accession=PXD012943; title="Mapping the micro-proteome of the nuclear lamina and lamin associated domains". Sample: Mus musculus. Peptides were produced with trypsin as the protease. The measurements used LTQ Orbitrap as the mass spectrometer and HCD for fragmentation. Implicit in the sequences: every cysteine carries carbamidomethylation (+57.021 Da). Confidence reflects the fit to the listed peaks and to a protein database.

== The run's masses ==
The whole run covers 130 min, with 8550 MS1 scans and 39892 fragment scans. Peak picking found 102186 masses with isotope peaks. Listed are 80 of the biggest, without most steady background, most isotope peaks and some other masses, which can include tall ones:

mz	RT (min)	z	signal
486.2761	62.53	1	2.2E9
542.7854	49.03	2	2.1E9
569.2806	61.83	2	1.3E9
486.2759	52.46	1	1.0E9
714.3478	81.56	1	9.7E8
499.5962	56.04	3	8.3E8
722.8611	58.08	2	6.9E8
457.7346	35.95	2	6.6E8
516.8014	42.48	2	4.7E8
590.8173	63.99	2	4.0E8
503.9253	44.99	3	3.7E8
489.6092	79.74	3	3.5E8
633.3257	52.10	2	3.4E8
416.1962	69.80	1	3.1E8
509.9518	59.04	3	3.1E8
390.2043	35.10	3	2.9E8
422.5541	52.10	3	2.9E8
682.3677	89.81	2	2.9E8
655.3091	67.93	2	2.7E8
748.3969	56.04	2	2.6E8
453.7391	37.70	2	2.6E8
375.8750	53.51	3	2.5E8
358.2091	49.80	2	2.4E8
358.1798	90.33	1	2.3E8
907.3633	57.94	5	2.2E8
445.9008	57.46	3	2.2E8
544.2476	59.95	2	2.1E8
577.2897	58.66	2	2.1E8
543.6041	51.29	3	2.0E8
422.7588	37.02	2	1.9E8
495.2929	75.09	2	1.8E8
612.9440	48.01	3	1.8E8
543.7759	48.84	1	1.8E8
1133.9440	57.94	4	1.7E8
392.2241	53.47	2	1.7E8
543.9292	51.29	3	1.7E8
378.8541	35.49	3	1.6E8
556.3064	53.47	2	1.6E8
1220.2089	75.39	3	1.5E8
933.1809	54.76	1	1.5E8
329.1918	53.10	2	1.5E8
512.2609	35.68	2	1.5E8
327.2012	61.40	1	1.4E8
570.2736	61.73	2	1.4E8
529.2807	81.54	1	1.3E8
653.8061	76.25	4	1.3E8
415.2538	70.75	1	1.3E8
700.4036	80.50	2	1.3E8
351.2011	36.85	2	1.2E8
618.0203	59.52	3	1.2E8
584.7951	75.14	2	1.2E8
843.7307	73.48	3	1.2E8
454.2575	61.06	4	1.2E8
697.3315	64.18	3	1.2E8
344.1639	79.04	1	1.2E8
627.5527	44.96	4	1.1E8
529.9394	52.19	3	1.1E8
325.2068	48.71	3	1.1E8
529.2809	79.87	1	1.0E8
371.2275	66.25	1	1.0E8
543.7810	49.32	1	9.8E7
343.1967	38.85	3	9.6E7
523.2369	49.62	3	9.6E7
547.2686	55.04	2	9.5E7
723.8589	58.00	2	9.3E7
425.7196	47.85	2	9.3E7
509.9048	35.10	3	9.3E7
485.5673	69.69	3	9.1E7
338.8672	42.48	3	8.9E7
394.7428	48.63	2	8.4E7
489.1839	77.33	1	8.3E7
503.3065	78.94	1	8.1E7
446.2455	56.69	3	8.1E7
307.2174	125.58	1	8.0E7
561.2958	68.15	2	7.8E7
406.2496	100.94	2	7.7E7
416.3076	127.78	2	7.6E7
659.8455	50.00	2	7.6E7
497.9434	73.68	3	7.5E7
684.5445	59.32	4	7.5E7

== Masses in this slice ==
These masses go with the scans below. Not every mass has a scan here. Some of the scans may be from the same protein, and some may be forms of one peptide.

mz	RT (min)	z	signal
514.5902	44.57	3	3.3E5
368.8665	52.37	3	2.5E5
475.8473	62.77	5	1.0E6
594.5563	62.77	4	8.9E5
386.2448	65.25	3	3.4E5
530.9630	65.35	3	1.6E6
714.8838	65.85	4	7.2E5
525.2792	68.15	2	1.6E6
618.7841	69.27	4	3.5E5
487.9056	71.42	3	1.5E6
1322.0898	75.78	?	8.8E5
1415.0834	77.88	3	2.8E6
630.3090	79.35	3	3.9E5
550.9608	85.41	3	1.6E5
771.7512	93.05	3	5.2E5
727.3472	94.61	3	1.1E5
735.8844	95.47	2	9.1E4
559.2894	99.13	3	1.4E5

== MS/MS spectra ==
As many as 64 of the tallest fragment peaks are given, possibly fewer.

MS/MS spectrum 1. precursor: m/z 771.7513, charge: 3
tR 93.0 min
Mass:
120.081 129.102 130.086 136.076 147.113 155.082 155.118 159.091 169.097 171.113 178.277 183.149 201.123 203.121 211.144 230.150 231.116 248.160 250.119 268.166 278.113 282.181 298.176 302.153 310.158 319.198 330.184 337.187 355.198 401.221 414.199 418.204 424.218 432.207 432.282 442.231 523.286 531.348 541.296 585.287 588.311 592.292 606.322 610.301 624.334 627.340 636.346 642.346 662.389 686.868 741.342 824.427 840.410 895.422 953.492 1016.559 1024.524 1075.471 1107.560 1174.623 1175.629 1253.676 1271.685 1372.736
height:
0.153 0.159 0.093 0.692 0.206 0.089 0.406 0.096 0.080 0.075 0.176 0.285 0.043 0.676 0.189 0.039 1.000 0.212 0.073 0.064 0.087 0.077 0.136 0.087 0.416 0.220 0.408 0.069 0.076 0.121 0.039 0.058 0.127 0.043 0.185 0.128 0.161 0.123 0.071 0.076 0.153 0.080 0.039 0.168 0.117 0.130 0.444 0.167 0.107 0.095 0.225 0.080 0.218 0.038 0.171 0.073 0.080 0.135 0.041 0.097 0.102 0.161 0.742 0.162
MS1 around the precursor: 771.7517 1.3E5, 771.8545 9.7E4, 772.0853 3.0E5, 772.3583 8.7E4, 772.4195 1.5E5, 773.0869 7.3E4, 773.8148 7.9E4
Identified fragments: {"y1 +K": 147.113, "y2 +T": 248.160, "y3 +A": 319.198, "y4 +L": 432.282, "y5 +V": 531.348, "y6 +M": 662.389, "y7 +K[Biotin]": 1016.559, "y9 +GT": 1174.623, "y10 +P": 1271.685, "y10²⁺": 636.346, "y11 +T": 1372.736, "y11²⁺": 686.868, "b2 +VM": 231.116, "b3 +V": 330.184, "b4 +A": 401.221, "y1-H2O": 129.102, "y1-NH3": 130.086, "y2-H2O": 230.150, "y10-H2O": 1253.676, "y10-H2O²⁺": 627.340, "b9-H2O": 824.427, "a2": 203.121, "internal PG": 155.082, "internal AP": 169.097, "internal VA": 171.113, "internal PL-CO": 183.149, "internal LS": 201.123, "internal PL": 211.144, "internal VAP": 268.166, "internal APL": 282.181, "internal PLS": 298.176, "internal MVA": 302.153, "internal PLSG": 355.198, "internal PLSGS": 442.231, "internal PLSGSV": 541.296, "internal K[Biotin]MV": 585.287, "internal PGTK[Biotin]": 610.301, "internal PGTK[Biotin]M": 741.342, "internal PGTK[Biotin]MV": 840.410, "y9 13C": 1175.629}
Proposed sequence: VMVAPLSGSVTPGTK[Biotin]MVLATK (90%)
Protein: Bromodomain PHD finger transcription factor (Bptf, A2A654)

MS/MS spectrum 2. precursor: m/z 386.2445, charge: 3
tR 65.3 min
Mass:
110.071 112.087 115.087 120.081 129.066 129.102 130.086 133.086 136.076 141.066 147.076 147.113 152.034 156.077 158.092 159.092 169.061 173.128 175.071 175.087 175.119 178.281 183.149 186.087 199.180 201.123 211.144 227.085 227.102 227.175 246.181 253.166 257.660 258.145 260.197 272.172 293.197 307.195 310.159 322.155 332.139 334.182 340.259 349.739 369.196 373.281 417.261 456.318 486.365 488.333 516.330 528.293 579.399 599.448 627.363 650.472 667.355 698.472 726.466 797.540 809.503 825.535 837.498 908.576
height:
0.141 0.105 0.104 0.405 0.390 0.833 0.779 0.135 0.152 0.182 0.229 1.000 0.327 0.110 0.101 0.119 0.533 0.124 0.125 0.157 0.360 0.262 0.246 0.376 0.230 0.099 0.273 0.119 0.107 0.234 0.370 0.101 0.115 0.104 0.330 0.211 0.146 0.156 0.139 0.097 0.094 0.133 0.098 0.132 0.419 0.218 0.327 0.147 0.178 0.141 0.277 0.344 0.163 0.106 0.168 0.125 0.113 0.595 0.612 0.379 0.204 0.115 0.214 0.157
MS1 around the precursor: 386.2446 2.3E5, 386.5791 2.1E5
Identified fragments: {"y1 +K": 147.113, "y2 +V": 246.181, "y4 +PL": 456.318, "b2 +GQ": 186.087, "y1-H2O": 129.102, "y1-NH3": 130.086, "b2-NH3": 169.061, "a2": 158.092, "internal FLR": 417.261, "internal FLRV": 516.330, "imm R-NH3": 112.087, "imm F": 120.081}
Proposed sequence: GQFLRVPLVK (90%)
Protein: Ribosome biogenesis protein WDR12 (Wdr12, Q9JJA4)

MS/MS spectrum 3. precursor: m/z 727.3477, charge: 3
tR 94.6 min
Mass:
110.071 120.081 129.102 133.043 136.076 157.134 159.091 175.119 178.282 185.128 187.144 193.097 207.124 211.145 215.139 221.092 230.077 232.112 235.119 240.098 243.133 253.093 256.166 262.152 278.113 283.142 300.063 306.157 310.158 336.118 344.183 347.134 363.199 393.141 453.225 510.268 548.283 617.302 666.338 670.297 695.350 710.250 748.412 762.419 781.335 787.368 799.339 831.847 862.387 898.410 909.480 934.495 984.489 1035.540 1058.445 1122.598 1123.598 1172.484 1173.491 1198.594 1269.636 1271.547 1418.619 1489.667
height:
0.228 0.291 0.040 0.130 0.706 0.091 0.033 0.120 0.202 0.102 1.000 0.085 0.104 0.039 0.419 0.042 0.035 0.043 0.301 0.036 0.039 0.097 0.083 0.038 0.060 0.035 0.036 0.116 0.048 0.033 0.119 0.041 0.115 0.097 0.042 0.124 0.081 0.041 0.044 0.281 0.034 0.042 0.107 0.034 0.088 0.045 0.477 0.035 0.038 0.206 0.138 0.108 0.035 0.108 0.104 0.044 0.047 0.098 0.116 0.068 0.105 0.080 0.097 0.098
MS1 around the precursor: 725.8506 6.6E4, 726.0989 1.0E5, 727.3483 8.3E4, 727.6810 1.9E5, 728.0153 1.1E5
Identified fragments: {"y1 +R": 175.119, "y2 +S": 262.152, "y3 +T": 363.199, "y4 +F": 510.268, "y5 +C": 670.297, "y6 +E": 799.339, "y7 +V": 898.410, "y8 +C": 1058.445, "y9 +N": 1172.484, "y10 +V": 1271.547, "y11 +F": 1418.619, "y12 +A": 1489.667, "y14²⁺ +PH": 862.387, "b2 +TL": 215.139, "b3 +E": 344.183, "b7": 762.419, "b8 +F": 909.480, "b10 +VN": 1122.598, "y6-H2O": 781.335, "a2": 187.144, "internal PH-CO": 207.124, "internal LP": 211.145, "internal PH": 235.119, "internal LE": 243.133, "internal PHA": 306.157, "internal PHAF": 453.225, "internal PHAFVN": 666.338, "imm H": 110.071, "imm F": 120.081, "imm C(cam)": 133.043, "b10 13C": 1123.598, "y9 13C": 1173.491}
Proposed sequence: TLELPHAFVNCVECFTSR (99%)
Protein: Origin recognition complex subunit 5 (Orc5, Q9WUV0)

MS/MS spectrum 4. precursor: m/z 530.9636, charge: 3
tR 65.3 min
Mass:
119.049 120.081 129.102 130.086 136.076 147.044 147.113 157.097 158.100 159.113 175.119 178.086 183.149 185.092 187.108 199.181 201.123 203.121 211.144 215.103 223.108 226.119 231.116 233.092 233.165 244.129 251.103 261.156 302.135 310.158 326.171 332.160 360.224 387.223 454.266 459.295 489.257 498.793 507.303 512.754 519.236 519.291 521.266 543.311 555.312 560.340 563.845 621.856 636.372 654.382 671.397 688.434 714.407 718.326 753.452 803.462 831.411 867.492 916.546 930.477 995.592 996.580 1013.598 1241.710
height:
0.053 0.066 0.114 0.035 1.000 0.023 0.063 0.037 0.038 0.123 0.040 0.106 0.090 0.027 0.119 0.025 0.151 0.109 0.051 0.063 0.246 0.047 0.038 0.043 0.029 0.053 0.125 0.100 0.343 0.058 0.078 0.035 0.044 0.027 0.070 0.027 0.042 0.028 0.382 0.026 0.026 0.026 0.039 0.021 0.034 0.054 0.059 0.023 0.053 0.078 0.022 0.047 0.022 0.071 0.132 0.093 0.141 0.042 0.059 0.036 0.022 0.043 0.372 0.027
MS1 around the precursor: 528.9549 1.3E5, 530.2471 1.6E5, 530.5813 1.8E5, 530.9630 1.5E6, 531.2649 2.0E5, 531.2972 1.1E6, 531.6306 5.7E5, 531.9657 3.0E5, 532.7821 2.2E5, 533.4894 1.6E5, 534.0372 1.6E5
Identified fragments: {"y1 +K": 147.113, "y2 +N": 261.156, "y3 +V": 360.224, "y4 +V": 459.295, "y5 +T": 560.340, "y6 +K": 688.434, "y7 +D": 803.462, "y8 +L": 916.546, "y9 +P": 1013.598, "y9²⁺": 507.303, "y10²⁺ +I": 563.845, "y11 +D": 1241.710, "y13²⁺ +SV": 714.407, "b2 +YS": 251.103, "y1-H2O": 129.102, "y1-NH3": 130.086, "y2-NH3": 244.129, "y5-NH3": 543.311, "y9-H2O": 995.592, "y9-NH3": 996.580, "y9-NH3²⁺": 498.793, "b2-H2O": 233.092, "b3-H2O": 332.160, "a2": 223.108, "internal SV-CO": 159.113, "internal IP-CO": 183.149, "internal SV": 187.108, "internal TV": 201.123, "internal IP": 211.144, "internal VD": 215.103, "internal SVD": 302.135, "internal DIP": 326.171, "internal PLDK": 454.266, "internal PLDKT": 555.312, "internal PLDKTV": 654.382, "imm Y": 136.076}
Proposed sequence: YSVDIPLDKTVVNK (99%)
Protein: Large ribosomal subunit protein eL27 (Rpl27, P61358)

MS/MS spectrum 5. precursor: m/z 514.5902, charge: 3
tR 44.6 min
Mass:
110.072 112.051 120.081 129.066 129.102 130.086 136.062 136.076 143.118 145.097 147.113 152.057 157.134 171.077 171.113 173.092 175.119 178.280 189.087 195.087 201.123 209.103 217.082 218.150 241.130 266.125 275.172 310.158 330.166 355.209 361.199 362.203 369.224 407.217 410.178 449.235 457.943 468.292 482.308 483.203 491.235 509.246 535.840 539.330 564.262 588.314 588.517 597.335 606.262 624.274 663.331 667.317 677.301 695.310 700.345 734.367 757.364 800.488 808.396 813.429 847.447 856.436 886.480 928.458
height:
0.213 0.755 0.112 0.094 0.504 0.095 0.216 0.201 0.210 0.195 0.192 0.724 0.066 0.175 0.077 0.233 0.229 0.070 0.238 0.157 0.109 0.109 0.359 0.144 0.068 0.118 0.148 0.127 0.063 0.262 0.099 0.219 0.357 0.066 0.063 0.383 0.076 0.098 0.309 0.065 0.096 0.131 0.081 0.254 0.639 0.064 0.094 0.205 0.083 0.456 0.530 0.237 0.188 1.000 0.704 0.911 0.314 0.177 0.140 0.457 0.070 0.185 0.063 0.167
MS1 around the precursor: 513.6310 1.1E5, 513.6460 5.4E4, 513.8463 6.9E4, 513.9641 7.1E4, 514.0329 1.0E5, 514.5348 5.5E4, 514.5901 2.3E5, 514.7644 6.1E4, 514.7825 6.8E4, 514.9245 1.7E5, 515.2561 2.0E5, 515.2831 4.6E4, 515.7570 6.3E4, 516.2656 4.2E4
Identified fragments: {"y1 +K": 147.113, "y2 +A": 218.150, "y3 +G": 275.172, "y4 +S": 362.203, "y5 +S": 449.235, "y6 +D": 564.262, "y7 +V": 663.331, "y8 +A": 734.367, "y9 +I": 847.447, "b2 +GH": 195.087, "b3 +A": 266.125, "b5 +GS": 410.178, "b6 +V": 509.246, "b7 +D": 624.274, "b8 +A": 695.310, "b9 +I": 808.396, "y1-H2O": 129.102, "y1-NH3": 130.086, "y2-NH3": 201.123, "y4-NH3²⁺": 173.092, "b6-H2O": 491.235, "b7-H2O": 606.262, "b8-H2O": 677.301, "a8": 667.317, "internal AG": 129.066, "internal AV-CO": 143.118, "internal AV": 171.113, "internal HA": 209.103, "imm H": 110.072}
Proposed sequence: GHAGSVDAIAVDSSGAK (99%)
Protein: Ribosome biogenesis protein WDR12 (Wdr12, Q9JJA4)

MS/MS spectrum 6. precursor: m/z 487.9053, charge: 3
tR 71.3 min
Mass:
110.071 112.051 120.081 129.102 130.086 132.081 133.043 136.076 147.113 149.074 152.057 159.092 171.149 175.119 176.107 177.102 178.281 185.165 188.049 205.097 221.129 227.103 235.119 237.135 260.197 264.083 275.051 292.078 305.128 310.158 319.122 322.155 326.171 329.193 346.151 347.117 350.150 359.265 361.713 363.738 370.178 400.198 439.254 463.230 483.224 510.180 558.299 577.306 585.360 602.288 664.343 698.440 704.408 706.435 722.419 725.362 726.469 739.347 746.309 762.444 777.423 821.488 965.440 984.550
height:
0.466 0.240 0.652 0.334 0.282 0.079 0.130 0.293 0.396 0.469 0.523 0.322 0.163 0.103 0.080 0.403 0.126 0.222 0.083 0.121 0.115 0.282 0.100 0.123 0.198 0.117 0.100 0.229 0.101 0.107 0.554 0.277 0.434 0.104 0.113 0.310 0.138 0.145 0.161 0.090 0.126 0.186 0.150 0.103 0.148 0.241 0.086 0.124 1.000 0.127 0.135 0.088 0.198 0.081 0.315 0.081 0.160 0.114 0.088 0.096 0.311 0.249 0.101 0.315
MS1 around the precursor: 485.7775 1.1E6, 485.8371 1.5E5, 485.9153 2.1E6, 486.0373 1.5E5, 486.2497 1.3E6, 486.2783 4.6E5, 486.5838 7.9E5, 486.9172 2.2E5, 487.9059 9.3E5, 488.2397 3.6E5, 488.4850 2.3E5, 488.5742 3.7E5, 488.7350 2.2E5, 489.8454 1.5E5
Identified fragments: {"y1 +K": 147.113, "y2 +L": 260.197, "y3 +V": 359.265, "y5 +PE": 585.360, "y6 +H": 722.419, "y6²⁺": 361.713, "y7 +V": 821.488, "y8 +Y": 984.550, "b2 +MC": 292.078, "y1-H2O": 129.102, "y1-NH3": 130.086, "y6-H2O": 704.408, "y9-NH3²⁺": 577.306, "a2": 264.083, "internal PEV": 326.171, "internal YVH": 400.198, "internal PEVL": 439.254, "internal VHPE": 463.230, "internal CWY": 510.180, "imm H": 110.071, "imm C(cam)": 133.043, "imm Y": 136.076, "imm W": 159.092}
Proposed sequence: MCWYVHPEVLK (99%)
Protein: Chromatin assembly factor 1 subunit A (Chaf1a, Q9QWF0)

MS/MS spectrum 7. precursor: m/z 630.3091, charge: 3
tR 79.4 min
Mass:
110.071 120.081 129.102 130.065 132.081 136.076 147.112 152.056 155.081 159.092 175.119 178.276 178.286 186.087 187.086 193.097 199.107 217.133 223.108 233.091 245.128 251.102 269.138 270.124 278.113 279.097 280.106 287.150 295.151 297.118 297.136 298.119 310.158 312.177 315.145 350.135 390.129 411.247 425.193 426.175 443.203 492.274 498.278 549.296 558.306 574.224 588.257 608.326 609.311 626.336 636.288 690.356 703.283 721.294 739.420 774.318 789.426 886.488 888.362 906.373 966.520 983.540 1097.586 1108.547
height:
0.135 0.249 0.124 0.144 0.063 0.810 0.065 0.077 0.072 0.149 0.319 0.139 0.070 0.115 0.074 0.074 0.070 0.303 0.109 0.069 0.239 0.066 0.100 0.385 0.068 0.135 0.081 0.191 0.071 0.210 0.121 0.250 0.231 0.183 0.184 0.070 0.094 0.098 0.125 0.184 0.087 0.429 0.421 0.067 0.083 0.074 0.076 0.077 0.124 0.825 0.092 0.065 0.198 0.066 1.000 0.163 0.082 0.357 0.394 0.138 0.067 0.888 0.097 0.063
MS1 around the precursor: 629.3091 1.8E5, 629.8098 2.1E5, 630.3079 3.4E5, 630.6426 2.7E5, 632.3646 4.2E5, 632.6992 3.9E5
Identified fragments: {"y1 +R": 175.119, "y2 +H": 312.177, "y3 +V": 411.247, "y4 +S": 498.278, "y5 +Q": 626.336, "y6 +L": 739.420, "y7 +F": 886.488, "y8 +P": 983.540, "y8²⁺": 492.274, "y9 +N": 1097.586, "y9²⁺": 549.296, "b2 +QW": 315.145, "b3 +Q": 443.203, "b5 +YD": 721.294, "b7 +AN": 906.373, "y2-NH3": 295.151, "y5-H2O": 608.326, "y5-NH3": 609.311, "y8-NH3": 966.520, "b2-H2O": 297.136, "b2-NH3": 298.119, "b3-H2O": 425.193, "b3-NH3": 426.175, "b4-H2O": 588.257, "b5-H2O": 703.283, "b6-H2O": 774.318, "b7-H2O": 888.362, "a2": 287.150, "internal AN": 186.087, "internal PF-CO": 217.133, "internal PF": 245.128, "internal YD-CO": 251.102, "internal YD": 279.097, "internal YDA": 350.135, "imm H": 110.071, "imm F": 120.081, "imm Y": 136.076, "imm W": 159.092}
Proposed sequence: QWQYDANPFLQSVHR (99%)
Protein: Mediator of RNA polymerase II transcription subunit 15 (Med15, Q924H2)

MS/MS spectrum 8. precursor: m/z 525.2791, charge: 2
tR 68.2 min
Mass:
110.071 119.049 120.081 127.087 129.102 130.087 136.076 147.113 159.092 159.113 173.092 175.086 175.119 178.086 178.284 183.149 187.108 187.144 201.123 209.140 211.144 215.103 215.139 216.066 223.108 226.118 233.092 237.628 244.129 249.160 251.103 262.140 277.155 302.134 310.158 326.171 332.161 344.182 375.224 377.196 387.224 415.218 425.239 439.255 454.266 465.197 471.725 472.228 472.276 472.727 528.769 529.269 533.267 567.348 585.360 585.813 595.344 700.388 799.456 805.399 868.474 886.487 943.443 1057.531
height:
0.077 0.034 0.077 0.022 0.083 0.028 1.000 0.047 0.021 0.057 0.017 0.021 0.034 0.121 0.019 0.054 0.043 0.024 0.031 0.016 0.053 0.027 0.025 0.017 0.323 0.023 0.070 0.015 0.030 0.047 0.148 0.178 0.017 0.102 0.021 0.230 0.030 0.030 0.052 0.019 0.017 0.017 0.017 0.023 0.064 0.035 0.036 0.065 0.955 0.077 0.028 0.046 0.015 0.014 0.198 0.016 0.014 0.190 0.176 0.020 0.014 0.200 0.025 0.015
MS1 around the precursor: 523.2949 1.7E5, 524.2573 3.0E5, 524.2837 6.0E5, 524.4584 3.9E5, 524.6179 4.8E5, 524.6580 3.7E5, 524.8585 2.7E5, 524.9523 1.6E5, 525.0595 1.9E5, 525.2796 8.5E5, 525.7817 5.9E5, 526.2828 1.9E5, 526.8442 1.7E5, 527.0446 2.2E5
Relative to scan 4, this peptide measures about 541.33 Da lighter. The peaks in common include that scan's b2 and y1. Shifted by that mass: that scan's y7 to 262.140 (y2 here), y8 to 375.224 (y3 here), y9 to 472.276 (y4 here), y11 to 700.388 (y6 here).
Identified fragments: {"y1 +K": 147.113, "y2 +D": 262.140, "y3 +L": 375.224, "y4 +P": 472.276, "y5 +I": 585.360, "y6 +D": 700.388, "y7 +V": 799.456, "y8 +S": 886.487, "b2 +YS": 251.103, "b4 +VD": 465.197, "y1-H2O": 129.102, "y1-NH3": 130.087, "y2-H2O": 244.129, "y4-H2O": 454.266, "y5-H2O": 567.348, "y8-H2O": 868.474, "b2-H2O": 233.092, "b3-H2O": 332.161, "a2": 223.108, "internal SV-CO": 159.113, "internal IP-CO": 183.149, "internal SV": 187.108, "internal IP": 211.144, "internal VD": 215.103, "internal SVD": 302.134, "internal DIP": 326.171, "internal SVDI": 415.218, "internal VDIP": 425.239, "internal DIPL": 439.255, "imm Y": 136.076}
Proposed sequence: YSVDIPLDK (99%)
Protein: Large ribosomal subunit protein eL27 (Rpl27, P61358)

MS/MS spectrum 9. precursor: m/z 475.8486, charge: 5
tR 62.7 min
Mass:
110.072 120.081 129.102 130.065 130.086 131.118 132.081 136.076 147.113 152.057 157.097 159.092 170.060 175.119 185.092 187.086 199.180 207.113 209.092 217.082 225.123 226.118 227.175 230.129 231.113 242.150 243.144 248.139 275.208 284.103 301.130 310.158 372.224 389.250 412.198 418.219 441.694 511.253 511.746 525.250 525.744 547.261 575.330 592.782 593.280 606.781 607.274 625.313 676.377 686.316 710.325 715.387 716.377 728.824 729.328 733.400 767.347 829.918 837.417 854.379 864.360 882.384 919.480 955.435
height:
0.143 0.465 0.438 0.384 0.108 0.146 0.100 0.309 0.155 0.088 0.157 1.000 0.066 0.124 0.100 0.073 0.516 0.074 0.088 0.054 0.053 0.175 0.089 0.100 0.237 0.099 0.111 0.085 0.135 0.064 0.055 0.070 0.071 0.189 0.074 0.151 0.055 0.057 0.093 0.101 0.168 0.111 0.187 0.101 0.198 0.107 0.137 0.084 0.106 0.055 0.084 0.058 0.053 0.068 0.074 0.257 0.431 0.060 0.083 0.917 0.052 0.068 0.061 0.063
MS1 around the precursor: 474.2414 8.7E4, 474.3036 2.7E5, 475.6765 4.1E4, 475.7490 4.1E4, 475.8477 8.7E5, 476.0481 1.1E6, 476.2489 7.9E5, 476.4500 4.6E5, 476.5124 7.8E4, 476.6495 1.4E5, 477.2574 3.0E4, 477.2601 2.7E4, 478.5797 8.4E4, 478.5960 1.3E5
Identified fragments: {"y1 +K": 147.113, "y2 +K": 275.208, "y3 +N": 389.250, "y4 +W": 575.330, "y5 +T": 676.377, "y6 +G": 733.400, "y7 +W": 919.480, "y15³⁺": 625.313, "b2 +LL": 227.175, "y1-H2O": 129.102, "y1-NH3": 130.086, "y3-NH3": 372.224, "y6-H2O": 715.387, "y6-NH3": 716.377, "a2": 199.180, "imm H": 110.072, "imm F": 120.081, "imm Y": 136.076, "imm W": 159.092}
Proposed sequence: LLQFSENHRPAYWGTWNKK (99%)
Protein: Chromatin assembly factor 1 subunit A (Chaf1a, Q9QWF0)

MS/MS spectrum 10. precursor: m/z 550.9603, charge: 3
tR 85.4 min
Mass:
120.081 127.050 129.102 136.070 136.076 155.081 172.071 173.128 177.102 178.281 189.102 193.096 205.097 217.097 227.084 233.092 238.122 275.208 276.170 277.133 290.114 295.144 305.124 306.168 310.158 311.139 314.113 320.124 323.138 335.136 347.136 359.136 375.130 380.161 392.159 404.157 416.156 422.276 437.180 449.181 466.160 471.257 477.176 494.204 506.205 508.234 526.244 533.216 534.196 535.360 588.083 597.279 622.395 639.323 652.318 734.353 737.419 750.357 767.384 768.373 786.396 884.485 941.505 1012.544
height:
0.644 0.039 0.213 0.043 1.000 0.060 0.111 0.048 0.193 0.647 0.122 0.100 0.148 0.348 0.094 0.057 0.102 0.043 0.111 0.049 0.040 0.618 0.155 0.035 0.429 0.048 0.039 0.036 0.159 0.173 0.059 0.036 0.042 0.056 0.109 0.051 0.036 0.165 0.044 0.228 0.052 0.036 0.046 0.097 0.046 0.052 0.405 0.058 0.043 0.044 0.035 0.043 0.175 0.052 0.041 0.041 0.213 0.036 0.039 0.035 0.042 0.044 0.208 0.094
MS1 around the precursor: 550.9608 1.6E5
Identified fragments: {"y2 +KK": 275.208, "y3 +F": 422.276, "y4 +I": 535.360, "y5 +S": 622.395, "y6 +D": 737.419, "y7 +F": 884.485, "y8 +G": 941.505, "y8²⁺": 471.257, "y9 +A": 1012.544, "b2 +GN": 172.071, "b3 +K[Biotin]": 526.244, "b4 +I": 639.323, "b6 +AG": 767.384, "y1-H2O": 129.102, "b3-H2O": 508.234, "b6-NH3": 750.357, "internal GFD": 320.124, "imm F": 120.081}
Proposed sequence: GNK[Biotin]IAGFDSIFKK (90%)
Protein: Mediator of RNA polymerase II transcription subunit 12 (Med12, A2AGH6)

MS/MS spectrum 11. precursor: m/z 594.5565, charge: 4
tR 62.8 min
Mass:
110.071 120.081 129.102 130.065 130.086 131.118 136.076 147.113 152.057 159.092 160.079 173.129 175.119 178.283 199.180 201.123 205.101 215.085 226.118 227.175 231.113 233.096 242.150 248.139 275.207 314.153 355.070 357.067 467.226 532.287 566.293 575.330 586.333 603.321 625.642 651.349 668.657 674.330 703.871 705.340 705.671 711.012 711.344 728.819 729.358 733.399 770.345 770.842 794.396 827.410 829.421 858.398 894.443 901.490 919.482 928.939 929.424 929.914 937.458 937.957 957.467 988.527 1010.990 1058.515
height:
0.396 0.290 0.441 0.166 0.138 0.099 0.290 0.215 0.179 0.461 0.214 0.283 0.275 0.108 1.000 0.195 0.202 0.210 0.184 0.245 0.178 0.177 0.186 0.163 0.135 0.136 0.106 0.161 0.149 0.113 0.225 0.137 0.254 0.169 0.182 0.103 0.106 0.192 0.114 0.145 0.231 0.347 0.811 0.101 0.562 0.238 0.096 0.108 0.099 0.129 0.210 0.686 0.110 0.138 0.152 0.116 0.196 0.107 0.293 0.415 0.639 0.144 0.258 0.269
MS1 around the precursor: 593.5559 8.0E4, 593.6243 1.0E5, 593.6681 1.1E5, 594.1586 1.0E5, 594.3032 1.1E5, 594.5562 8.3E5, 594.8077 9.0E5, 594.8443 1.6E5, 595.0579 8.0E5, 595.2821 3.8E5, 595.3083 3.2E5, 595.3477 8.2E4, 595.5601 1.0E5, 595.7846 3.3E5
The same neutral mass as scan 9, at another charge and at about the same time. Recurring here: that scan's b2, y1, y2, y4, y6 and y7.
Identified fragments: {"y1 +K": 147.113, "y2 +K": 275.207, "y4 +WN": 575.330, "y6 +GT": 733.399, "y7 +W": 919.482, "y11²⁺": 703.871, "y13²⁺ +NH": 829.421, "y15²⁺ +SE": 937.458, "y16²⁺ +F": 1010.990, "y16³⁺": 674.330, "b2 +LL": 227.175, "y1-H2O": 129.102, "y1-NH3": 130.086, "y15-NH3²⁺": 928.939, "a2": 199.180, "imm H": 110.071, "imm F": 120.081, "imm Y": 136.076, "imm W": 159.092, "y15²⁺ 13C": 937.957}
Proposed sequence: LLQFSENHRPAYWGTWNKK (99%)
Protein: Chromatin assembly factor 1 subunit A (Chaf1a, Q9QWF0)

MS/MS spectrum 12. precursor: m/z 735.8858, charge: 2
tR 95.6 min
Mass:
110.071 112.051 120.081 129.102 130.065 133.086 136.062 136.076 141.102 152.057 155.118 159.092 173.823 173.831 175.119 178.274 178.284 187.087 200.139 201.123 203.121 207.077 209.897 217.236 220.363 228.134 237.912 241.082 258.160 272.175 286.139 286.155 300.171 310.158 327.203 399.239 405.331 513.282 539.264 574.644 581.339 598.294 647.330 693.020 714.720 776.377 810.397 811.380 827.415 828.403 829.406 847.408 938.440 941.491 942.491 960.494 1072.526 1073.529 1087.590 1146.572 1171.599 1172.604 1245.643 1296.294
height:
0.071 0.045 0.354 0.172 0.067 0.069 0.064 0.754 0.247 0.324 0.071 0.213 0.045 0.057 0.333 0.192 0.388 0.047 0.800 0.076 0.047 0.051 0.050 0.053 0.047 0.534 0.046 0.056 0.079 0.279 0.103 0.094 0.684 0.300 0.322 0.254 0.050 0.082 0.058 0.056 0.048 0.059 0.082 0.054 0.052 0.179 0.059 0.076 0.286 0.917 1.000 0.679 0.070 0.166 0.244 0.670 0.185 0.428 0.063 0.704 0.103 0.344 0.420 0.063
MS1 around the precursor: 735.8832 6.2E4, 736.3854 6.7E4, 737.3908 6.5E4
Identified fragments: {"y1 +R": 175.119, "y5": 828.403, "y6 +I": 941.491, "y7 +M": 1072.526, "y8 +V": 1171.599, "b2 +LW": 300.171, "b3 +V": 399.239, "y5-H2O": 810.397, "y5-NH3": 811.380, "a2": 272.175, "internal PSK[Biotin]": 539.264, "imm W": 159.092}
Proposed sequence: LWVMIPSK[Biotin]DR (90%)
Protein: Centromere protein C (Cenpc, P49452)

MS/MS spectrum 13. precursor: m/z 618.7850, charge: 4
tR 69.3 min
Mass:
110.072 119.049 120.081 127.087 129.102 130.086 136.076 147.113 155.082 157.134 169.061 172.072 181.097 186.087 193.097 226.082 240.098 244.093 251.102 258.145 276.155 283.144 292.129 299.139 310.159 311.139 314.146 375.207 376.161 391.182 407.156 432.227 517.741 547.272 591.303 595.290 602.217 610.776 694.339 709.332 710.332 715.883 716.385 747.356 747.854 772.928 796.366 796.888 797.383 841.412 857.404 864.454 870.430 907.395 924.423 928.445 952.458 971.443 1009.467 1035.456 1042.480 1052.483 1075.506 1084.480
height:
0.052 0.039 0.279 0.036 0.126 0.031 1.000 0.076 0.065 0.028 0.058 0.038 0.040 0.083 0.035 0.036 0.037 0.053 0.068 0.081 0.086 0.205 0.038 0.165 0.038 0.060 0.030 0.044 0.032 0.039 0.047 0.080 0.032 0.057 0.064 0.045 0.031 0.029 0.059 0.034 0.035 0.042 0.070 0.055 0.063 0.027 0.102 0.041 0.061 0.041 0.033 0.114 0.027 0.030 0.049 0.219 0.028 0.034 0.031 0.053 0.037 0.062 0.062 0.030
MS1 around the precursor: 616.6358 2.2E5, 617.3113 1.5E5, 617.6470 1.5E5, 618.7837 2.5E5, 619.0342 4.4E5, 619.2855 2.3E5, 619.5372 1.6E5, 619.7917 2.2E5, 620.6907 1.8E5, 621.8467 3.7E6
Identified fragments: {"y1 +K": 147.113, "y2 +E": 276.155, "y3 +D": 391.182, "y5 +GV": 547.272, "y6 +F": 694.339, "y7 +Y": 857.404, "y8 +N": 971.443, "y9 +A": 1042.480, "y13²⁺": 747.356, "y14²⁺ +V": 796.888, "y15²⁺ +F": 870.430, "y17²⁺ +DY": 1009.467, "y1-H2O": 129.102, "y1-NH3": 130.086, "y2-H2O": 258.145, "y12-NH3²⁺": 710.332, "a2": 299.139, "internal AN": 186.087, "internal QD": 244.093, "internal YF-CO": 283.144, "internal YQ": 292.129, "internal YF": 311.139, "internal YQD": 407.156, "imm H": 110.072, "imm F": 120.081, "imm Y": 136.076, "y13²⁺ 13C": 747.854}
Proposed sequence: YYQDYFVGKEHANYFGVDEK (99%)
Protein: Signal-induced proliferation-associated 1-like protein 3 (Sipa1l3, G3X9J0)

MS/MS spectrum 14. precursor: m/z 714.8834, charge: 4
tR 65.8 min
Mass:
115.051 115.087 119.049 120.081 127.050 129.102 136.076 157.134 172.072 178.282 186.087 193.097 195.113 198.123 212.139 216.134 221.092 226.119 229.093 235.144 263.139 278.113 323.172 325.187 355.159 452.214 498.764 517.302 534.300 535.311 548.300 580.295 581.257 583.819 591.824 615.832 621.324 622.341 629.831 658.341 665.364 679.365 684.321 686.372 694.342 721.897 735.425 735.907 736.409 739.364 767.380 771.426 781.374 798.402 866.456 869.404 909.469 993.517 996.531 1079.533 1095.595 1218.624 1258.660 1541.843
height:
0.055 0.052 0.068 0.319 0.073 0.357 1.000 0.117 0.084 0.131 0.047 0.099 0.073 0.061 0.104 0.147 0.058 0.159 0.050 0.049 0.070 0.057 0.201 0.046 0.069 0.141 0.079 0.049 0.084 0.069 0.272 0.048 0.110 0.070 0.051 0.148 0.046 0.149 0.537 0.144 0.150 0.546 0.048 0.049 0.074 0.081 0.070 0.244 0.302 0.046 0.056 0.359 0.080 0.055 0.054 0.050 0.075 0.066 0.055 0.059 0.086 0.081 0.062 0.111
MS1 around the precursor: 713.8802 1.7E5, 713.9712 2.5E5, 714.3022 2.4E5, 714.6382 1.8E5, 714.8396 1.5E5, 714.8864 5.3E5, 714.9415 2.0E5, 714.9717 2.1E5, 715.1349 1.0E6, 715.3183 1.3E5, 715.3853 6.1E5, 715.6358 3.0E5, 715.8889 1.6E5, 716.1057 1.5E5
Identified fragments: {"b10": 1258.660, "b10²⁺": 629.831, "b11²⁺ +L": 686.372, "b12²⁺ +V": 735.907, "b13 +A": 1541.843, "b13²⁺": 771.426, "b20³⁺": 798.402, "y1-H2O": 129.102, "b2-H2O": 212.139, "b10-NH3²⁺": 621.324, "internal APG": 226.119, "imm F": 120.081, "b12²⁺ 13C": 736.409}
Proposed sequence: TKPFHRKFSELVAPGHVQWM[Oxidation]AVFK (85%)
Protein: Serine/threonine-protein kinase MRCK beta (Cdc42bpb, Q7TT50)

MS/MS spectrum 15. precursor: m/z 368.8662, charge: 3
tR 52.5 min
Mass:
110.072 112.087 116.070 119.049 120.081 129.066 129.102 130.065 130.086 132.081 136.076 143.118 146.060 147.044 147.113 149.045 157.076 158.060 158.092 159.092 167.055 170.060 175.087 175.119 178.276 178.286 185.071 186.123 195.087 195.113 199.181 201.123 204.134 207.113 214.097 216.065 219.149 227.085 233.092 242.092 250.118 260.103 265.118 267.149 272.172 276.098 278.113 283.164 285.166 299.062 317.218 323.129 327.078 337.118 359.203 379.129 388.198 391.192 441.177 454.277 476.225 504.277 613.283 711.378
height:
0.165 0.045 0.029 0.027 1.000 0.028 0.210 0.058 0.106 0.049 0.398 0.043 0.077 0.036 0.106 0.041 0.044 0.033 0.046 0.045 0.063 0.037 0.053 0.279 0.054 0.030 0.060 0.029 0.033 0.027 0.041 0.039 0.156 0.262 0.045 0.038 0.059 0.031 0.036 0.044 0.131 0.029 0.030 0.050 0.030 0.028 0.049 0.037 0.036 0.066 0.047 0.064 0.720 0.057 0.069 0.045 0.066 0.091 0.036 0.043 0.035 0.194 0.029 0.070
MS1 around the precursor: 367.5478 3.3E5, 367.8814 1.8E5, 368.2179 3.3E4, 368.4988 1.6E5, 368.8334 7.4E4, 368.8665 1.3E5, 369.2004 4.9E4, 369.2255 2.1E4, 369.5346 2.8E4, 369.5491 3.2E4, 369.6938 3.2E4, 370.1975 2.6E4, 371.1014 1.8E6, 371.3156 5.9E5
Identified fragments: {"y1 +K": 147.113, "y3 +GL": 317.218, "y4 +H": 454.277, "y6 +EQ": 711.378, "y1-H2O": 129.102, "y1-NH3": 130.086, "y5-NH3²⁺": 283.164, "a2": 267.149, "imm H": 110.072, "imm F": 120.081}
Proposed sequence: FFVEQHGLK (95%)
Protein: Centromere protein C (Cenpc, P49452)

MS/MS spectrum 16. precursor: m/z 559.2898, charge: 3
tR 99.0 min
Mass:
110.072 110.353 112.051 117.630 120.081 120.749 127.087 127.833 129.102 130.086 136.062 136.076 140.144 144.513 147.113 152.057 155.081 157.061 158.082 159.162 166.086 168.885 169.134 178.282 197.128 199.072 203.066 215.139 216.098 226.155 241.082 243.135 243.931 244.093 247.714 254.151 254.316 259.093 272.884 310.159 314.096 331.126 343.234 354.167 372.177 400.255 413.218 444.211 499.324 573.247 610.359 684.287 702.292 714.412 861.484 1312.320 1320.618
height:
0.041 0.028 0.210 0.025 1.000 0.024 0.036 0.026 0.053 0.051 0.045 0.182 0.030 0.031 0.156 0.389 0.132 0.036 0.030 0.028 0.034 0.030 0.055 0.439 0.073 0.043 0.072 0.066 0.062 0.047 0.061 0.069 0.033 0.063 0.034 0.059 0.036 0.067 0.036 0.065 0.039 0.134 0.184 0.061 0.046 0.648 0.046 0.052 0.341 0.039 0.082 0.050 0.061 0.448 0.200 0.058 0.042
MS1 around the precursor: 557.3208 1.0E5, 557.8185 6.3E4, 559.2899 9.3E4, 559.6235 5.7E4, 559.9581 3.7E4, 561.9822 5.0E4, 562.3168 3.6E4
Identified fragments: {"y1 +K": 147.113, "y3 +PV": 343.234, "y4 +G": 400.255, "y5 +V": 499.324, "y7 +SQ": 714.412, "y8 +F": 861.484, "b2 +SD": 203.066, "b3 +Q": 331.126, "b4 +L": 444.211, "b5 +E": 573.247, "b6 +E": 702.292, "y1-H2O": 129.102, "y1-NH3": 130.086, "y6-NH3": 610.359, "b3-NH3": 314.096, "b6-H2O": 684.287, "internal GP-CO": 127.087, "internal GP": 155.081, "internal PV-CO": 169.134, "internal PV": 197.128, "internal LE-CO": 215.139, "internal SQ": 216.098, "internal EE-H2O": 241.082, "internal LE": 243.135, "internal DQ": 244.093, "internal VGP": 254.151, "internal EE": 259.093, "internal LEE-H2O": 354.167, "internal LEE": 372.177, "imm F": 120.081}
Proposed sequence: SDQLEELFSQVGPVK (99%)
Protein: RNA-binding protein 28 (Rbm28, Q8CGC6)

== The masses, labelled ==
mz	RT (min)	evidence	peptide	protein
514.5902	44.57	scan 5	GHAGSVDAIAVDSSGAK	Wdr12
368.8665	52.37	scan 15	FFVEQHGLK	Cenpc
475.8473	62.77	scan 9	LLQFSENHRPAYWGTWNKK	Chaf1a
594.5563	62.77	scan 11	LLQFSENHRPAYWGTWNKK	Chaf1a
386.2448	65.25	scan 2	GQFLRVPLVK	Wdr12
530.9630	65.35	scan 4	YSVDIPLDKTVVNK	Rpl27
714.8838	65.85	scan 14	TKPFHRKFSELVAPGHVQWM[Oxidation]AVFK	Cdc42bpb
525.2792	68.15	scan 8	YSVDIPLDK	Rpl27
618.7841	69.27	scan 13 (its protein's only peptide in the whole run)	YYQDYFVGKEHANYFGVDEK	Sipa1l3 (rests on one peptide)
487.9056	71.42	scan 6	MCWYVHPEVLK	Chaf1a
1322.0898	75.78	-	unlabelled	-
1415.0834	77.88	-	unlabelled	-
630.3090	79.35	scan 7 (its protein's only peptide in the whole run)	QWQYDANPFLQSVHR	Med15 (rests on one peptide)
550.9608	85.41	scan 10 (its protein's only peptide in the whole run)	GNK[Biotin]IAGFDSIFKK	Med12 (rests on one peptide)
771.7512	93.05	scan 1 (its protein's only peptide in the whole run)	VMVAPLSGSVTPGTK[Biotin]MVLATK	Bptf (rests on one peptide)
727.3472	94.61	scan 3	TLELPHAFVNCVECFTSR	Orc5
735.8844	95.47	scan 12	LWVMIPSK[Biotin]DR	Cenpc
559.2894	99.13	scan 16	SDQLEELFSQVGPVK	Rbm28

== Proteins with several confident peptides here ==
- Scans 2 and 5: 2 peptides of Ribosome biogenesis protein WDR12 (Wdr12, Q9JJA4). These scans cover residues 59-68 and 187-203 of its 423 residues.
- Scans 4 and 8: 2 peptides of Large ribosomal subunit protein eL27 (Rpl27, P61358). These scans cover residues 85-98 of its 136 residues.
- Scans 6, 9 and 11: 2 peptides of Chromatin assembly factor 1 subunit A (Chaf1a, Q9QWF0). These scans cover residues 538-556 and 789-799 of its 911 residues.
- Scans 12 and 15: 2 peptides of Centromere protein C (Cenpc, P49452). These scans cover residues 285-294 and 812-820 of its 906 residues.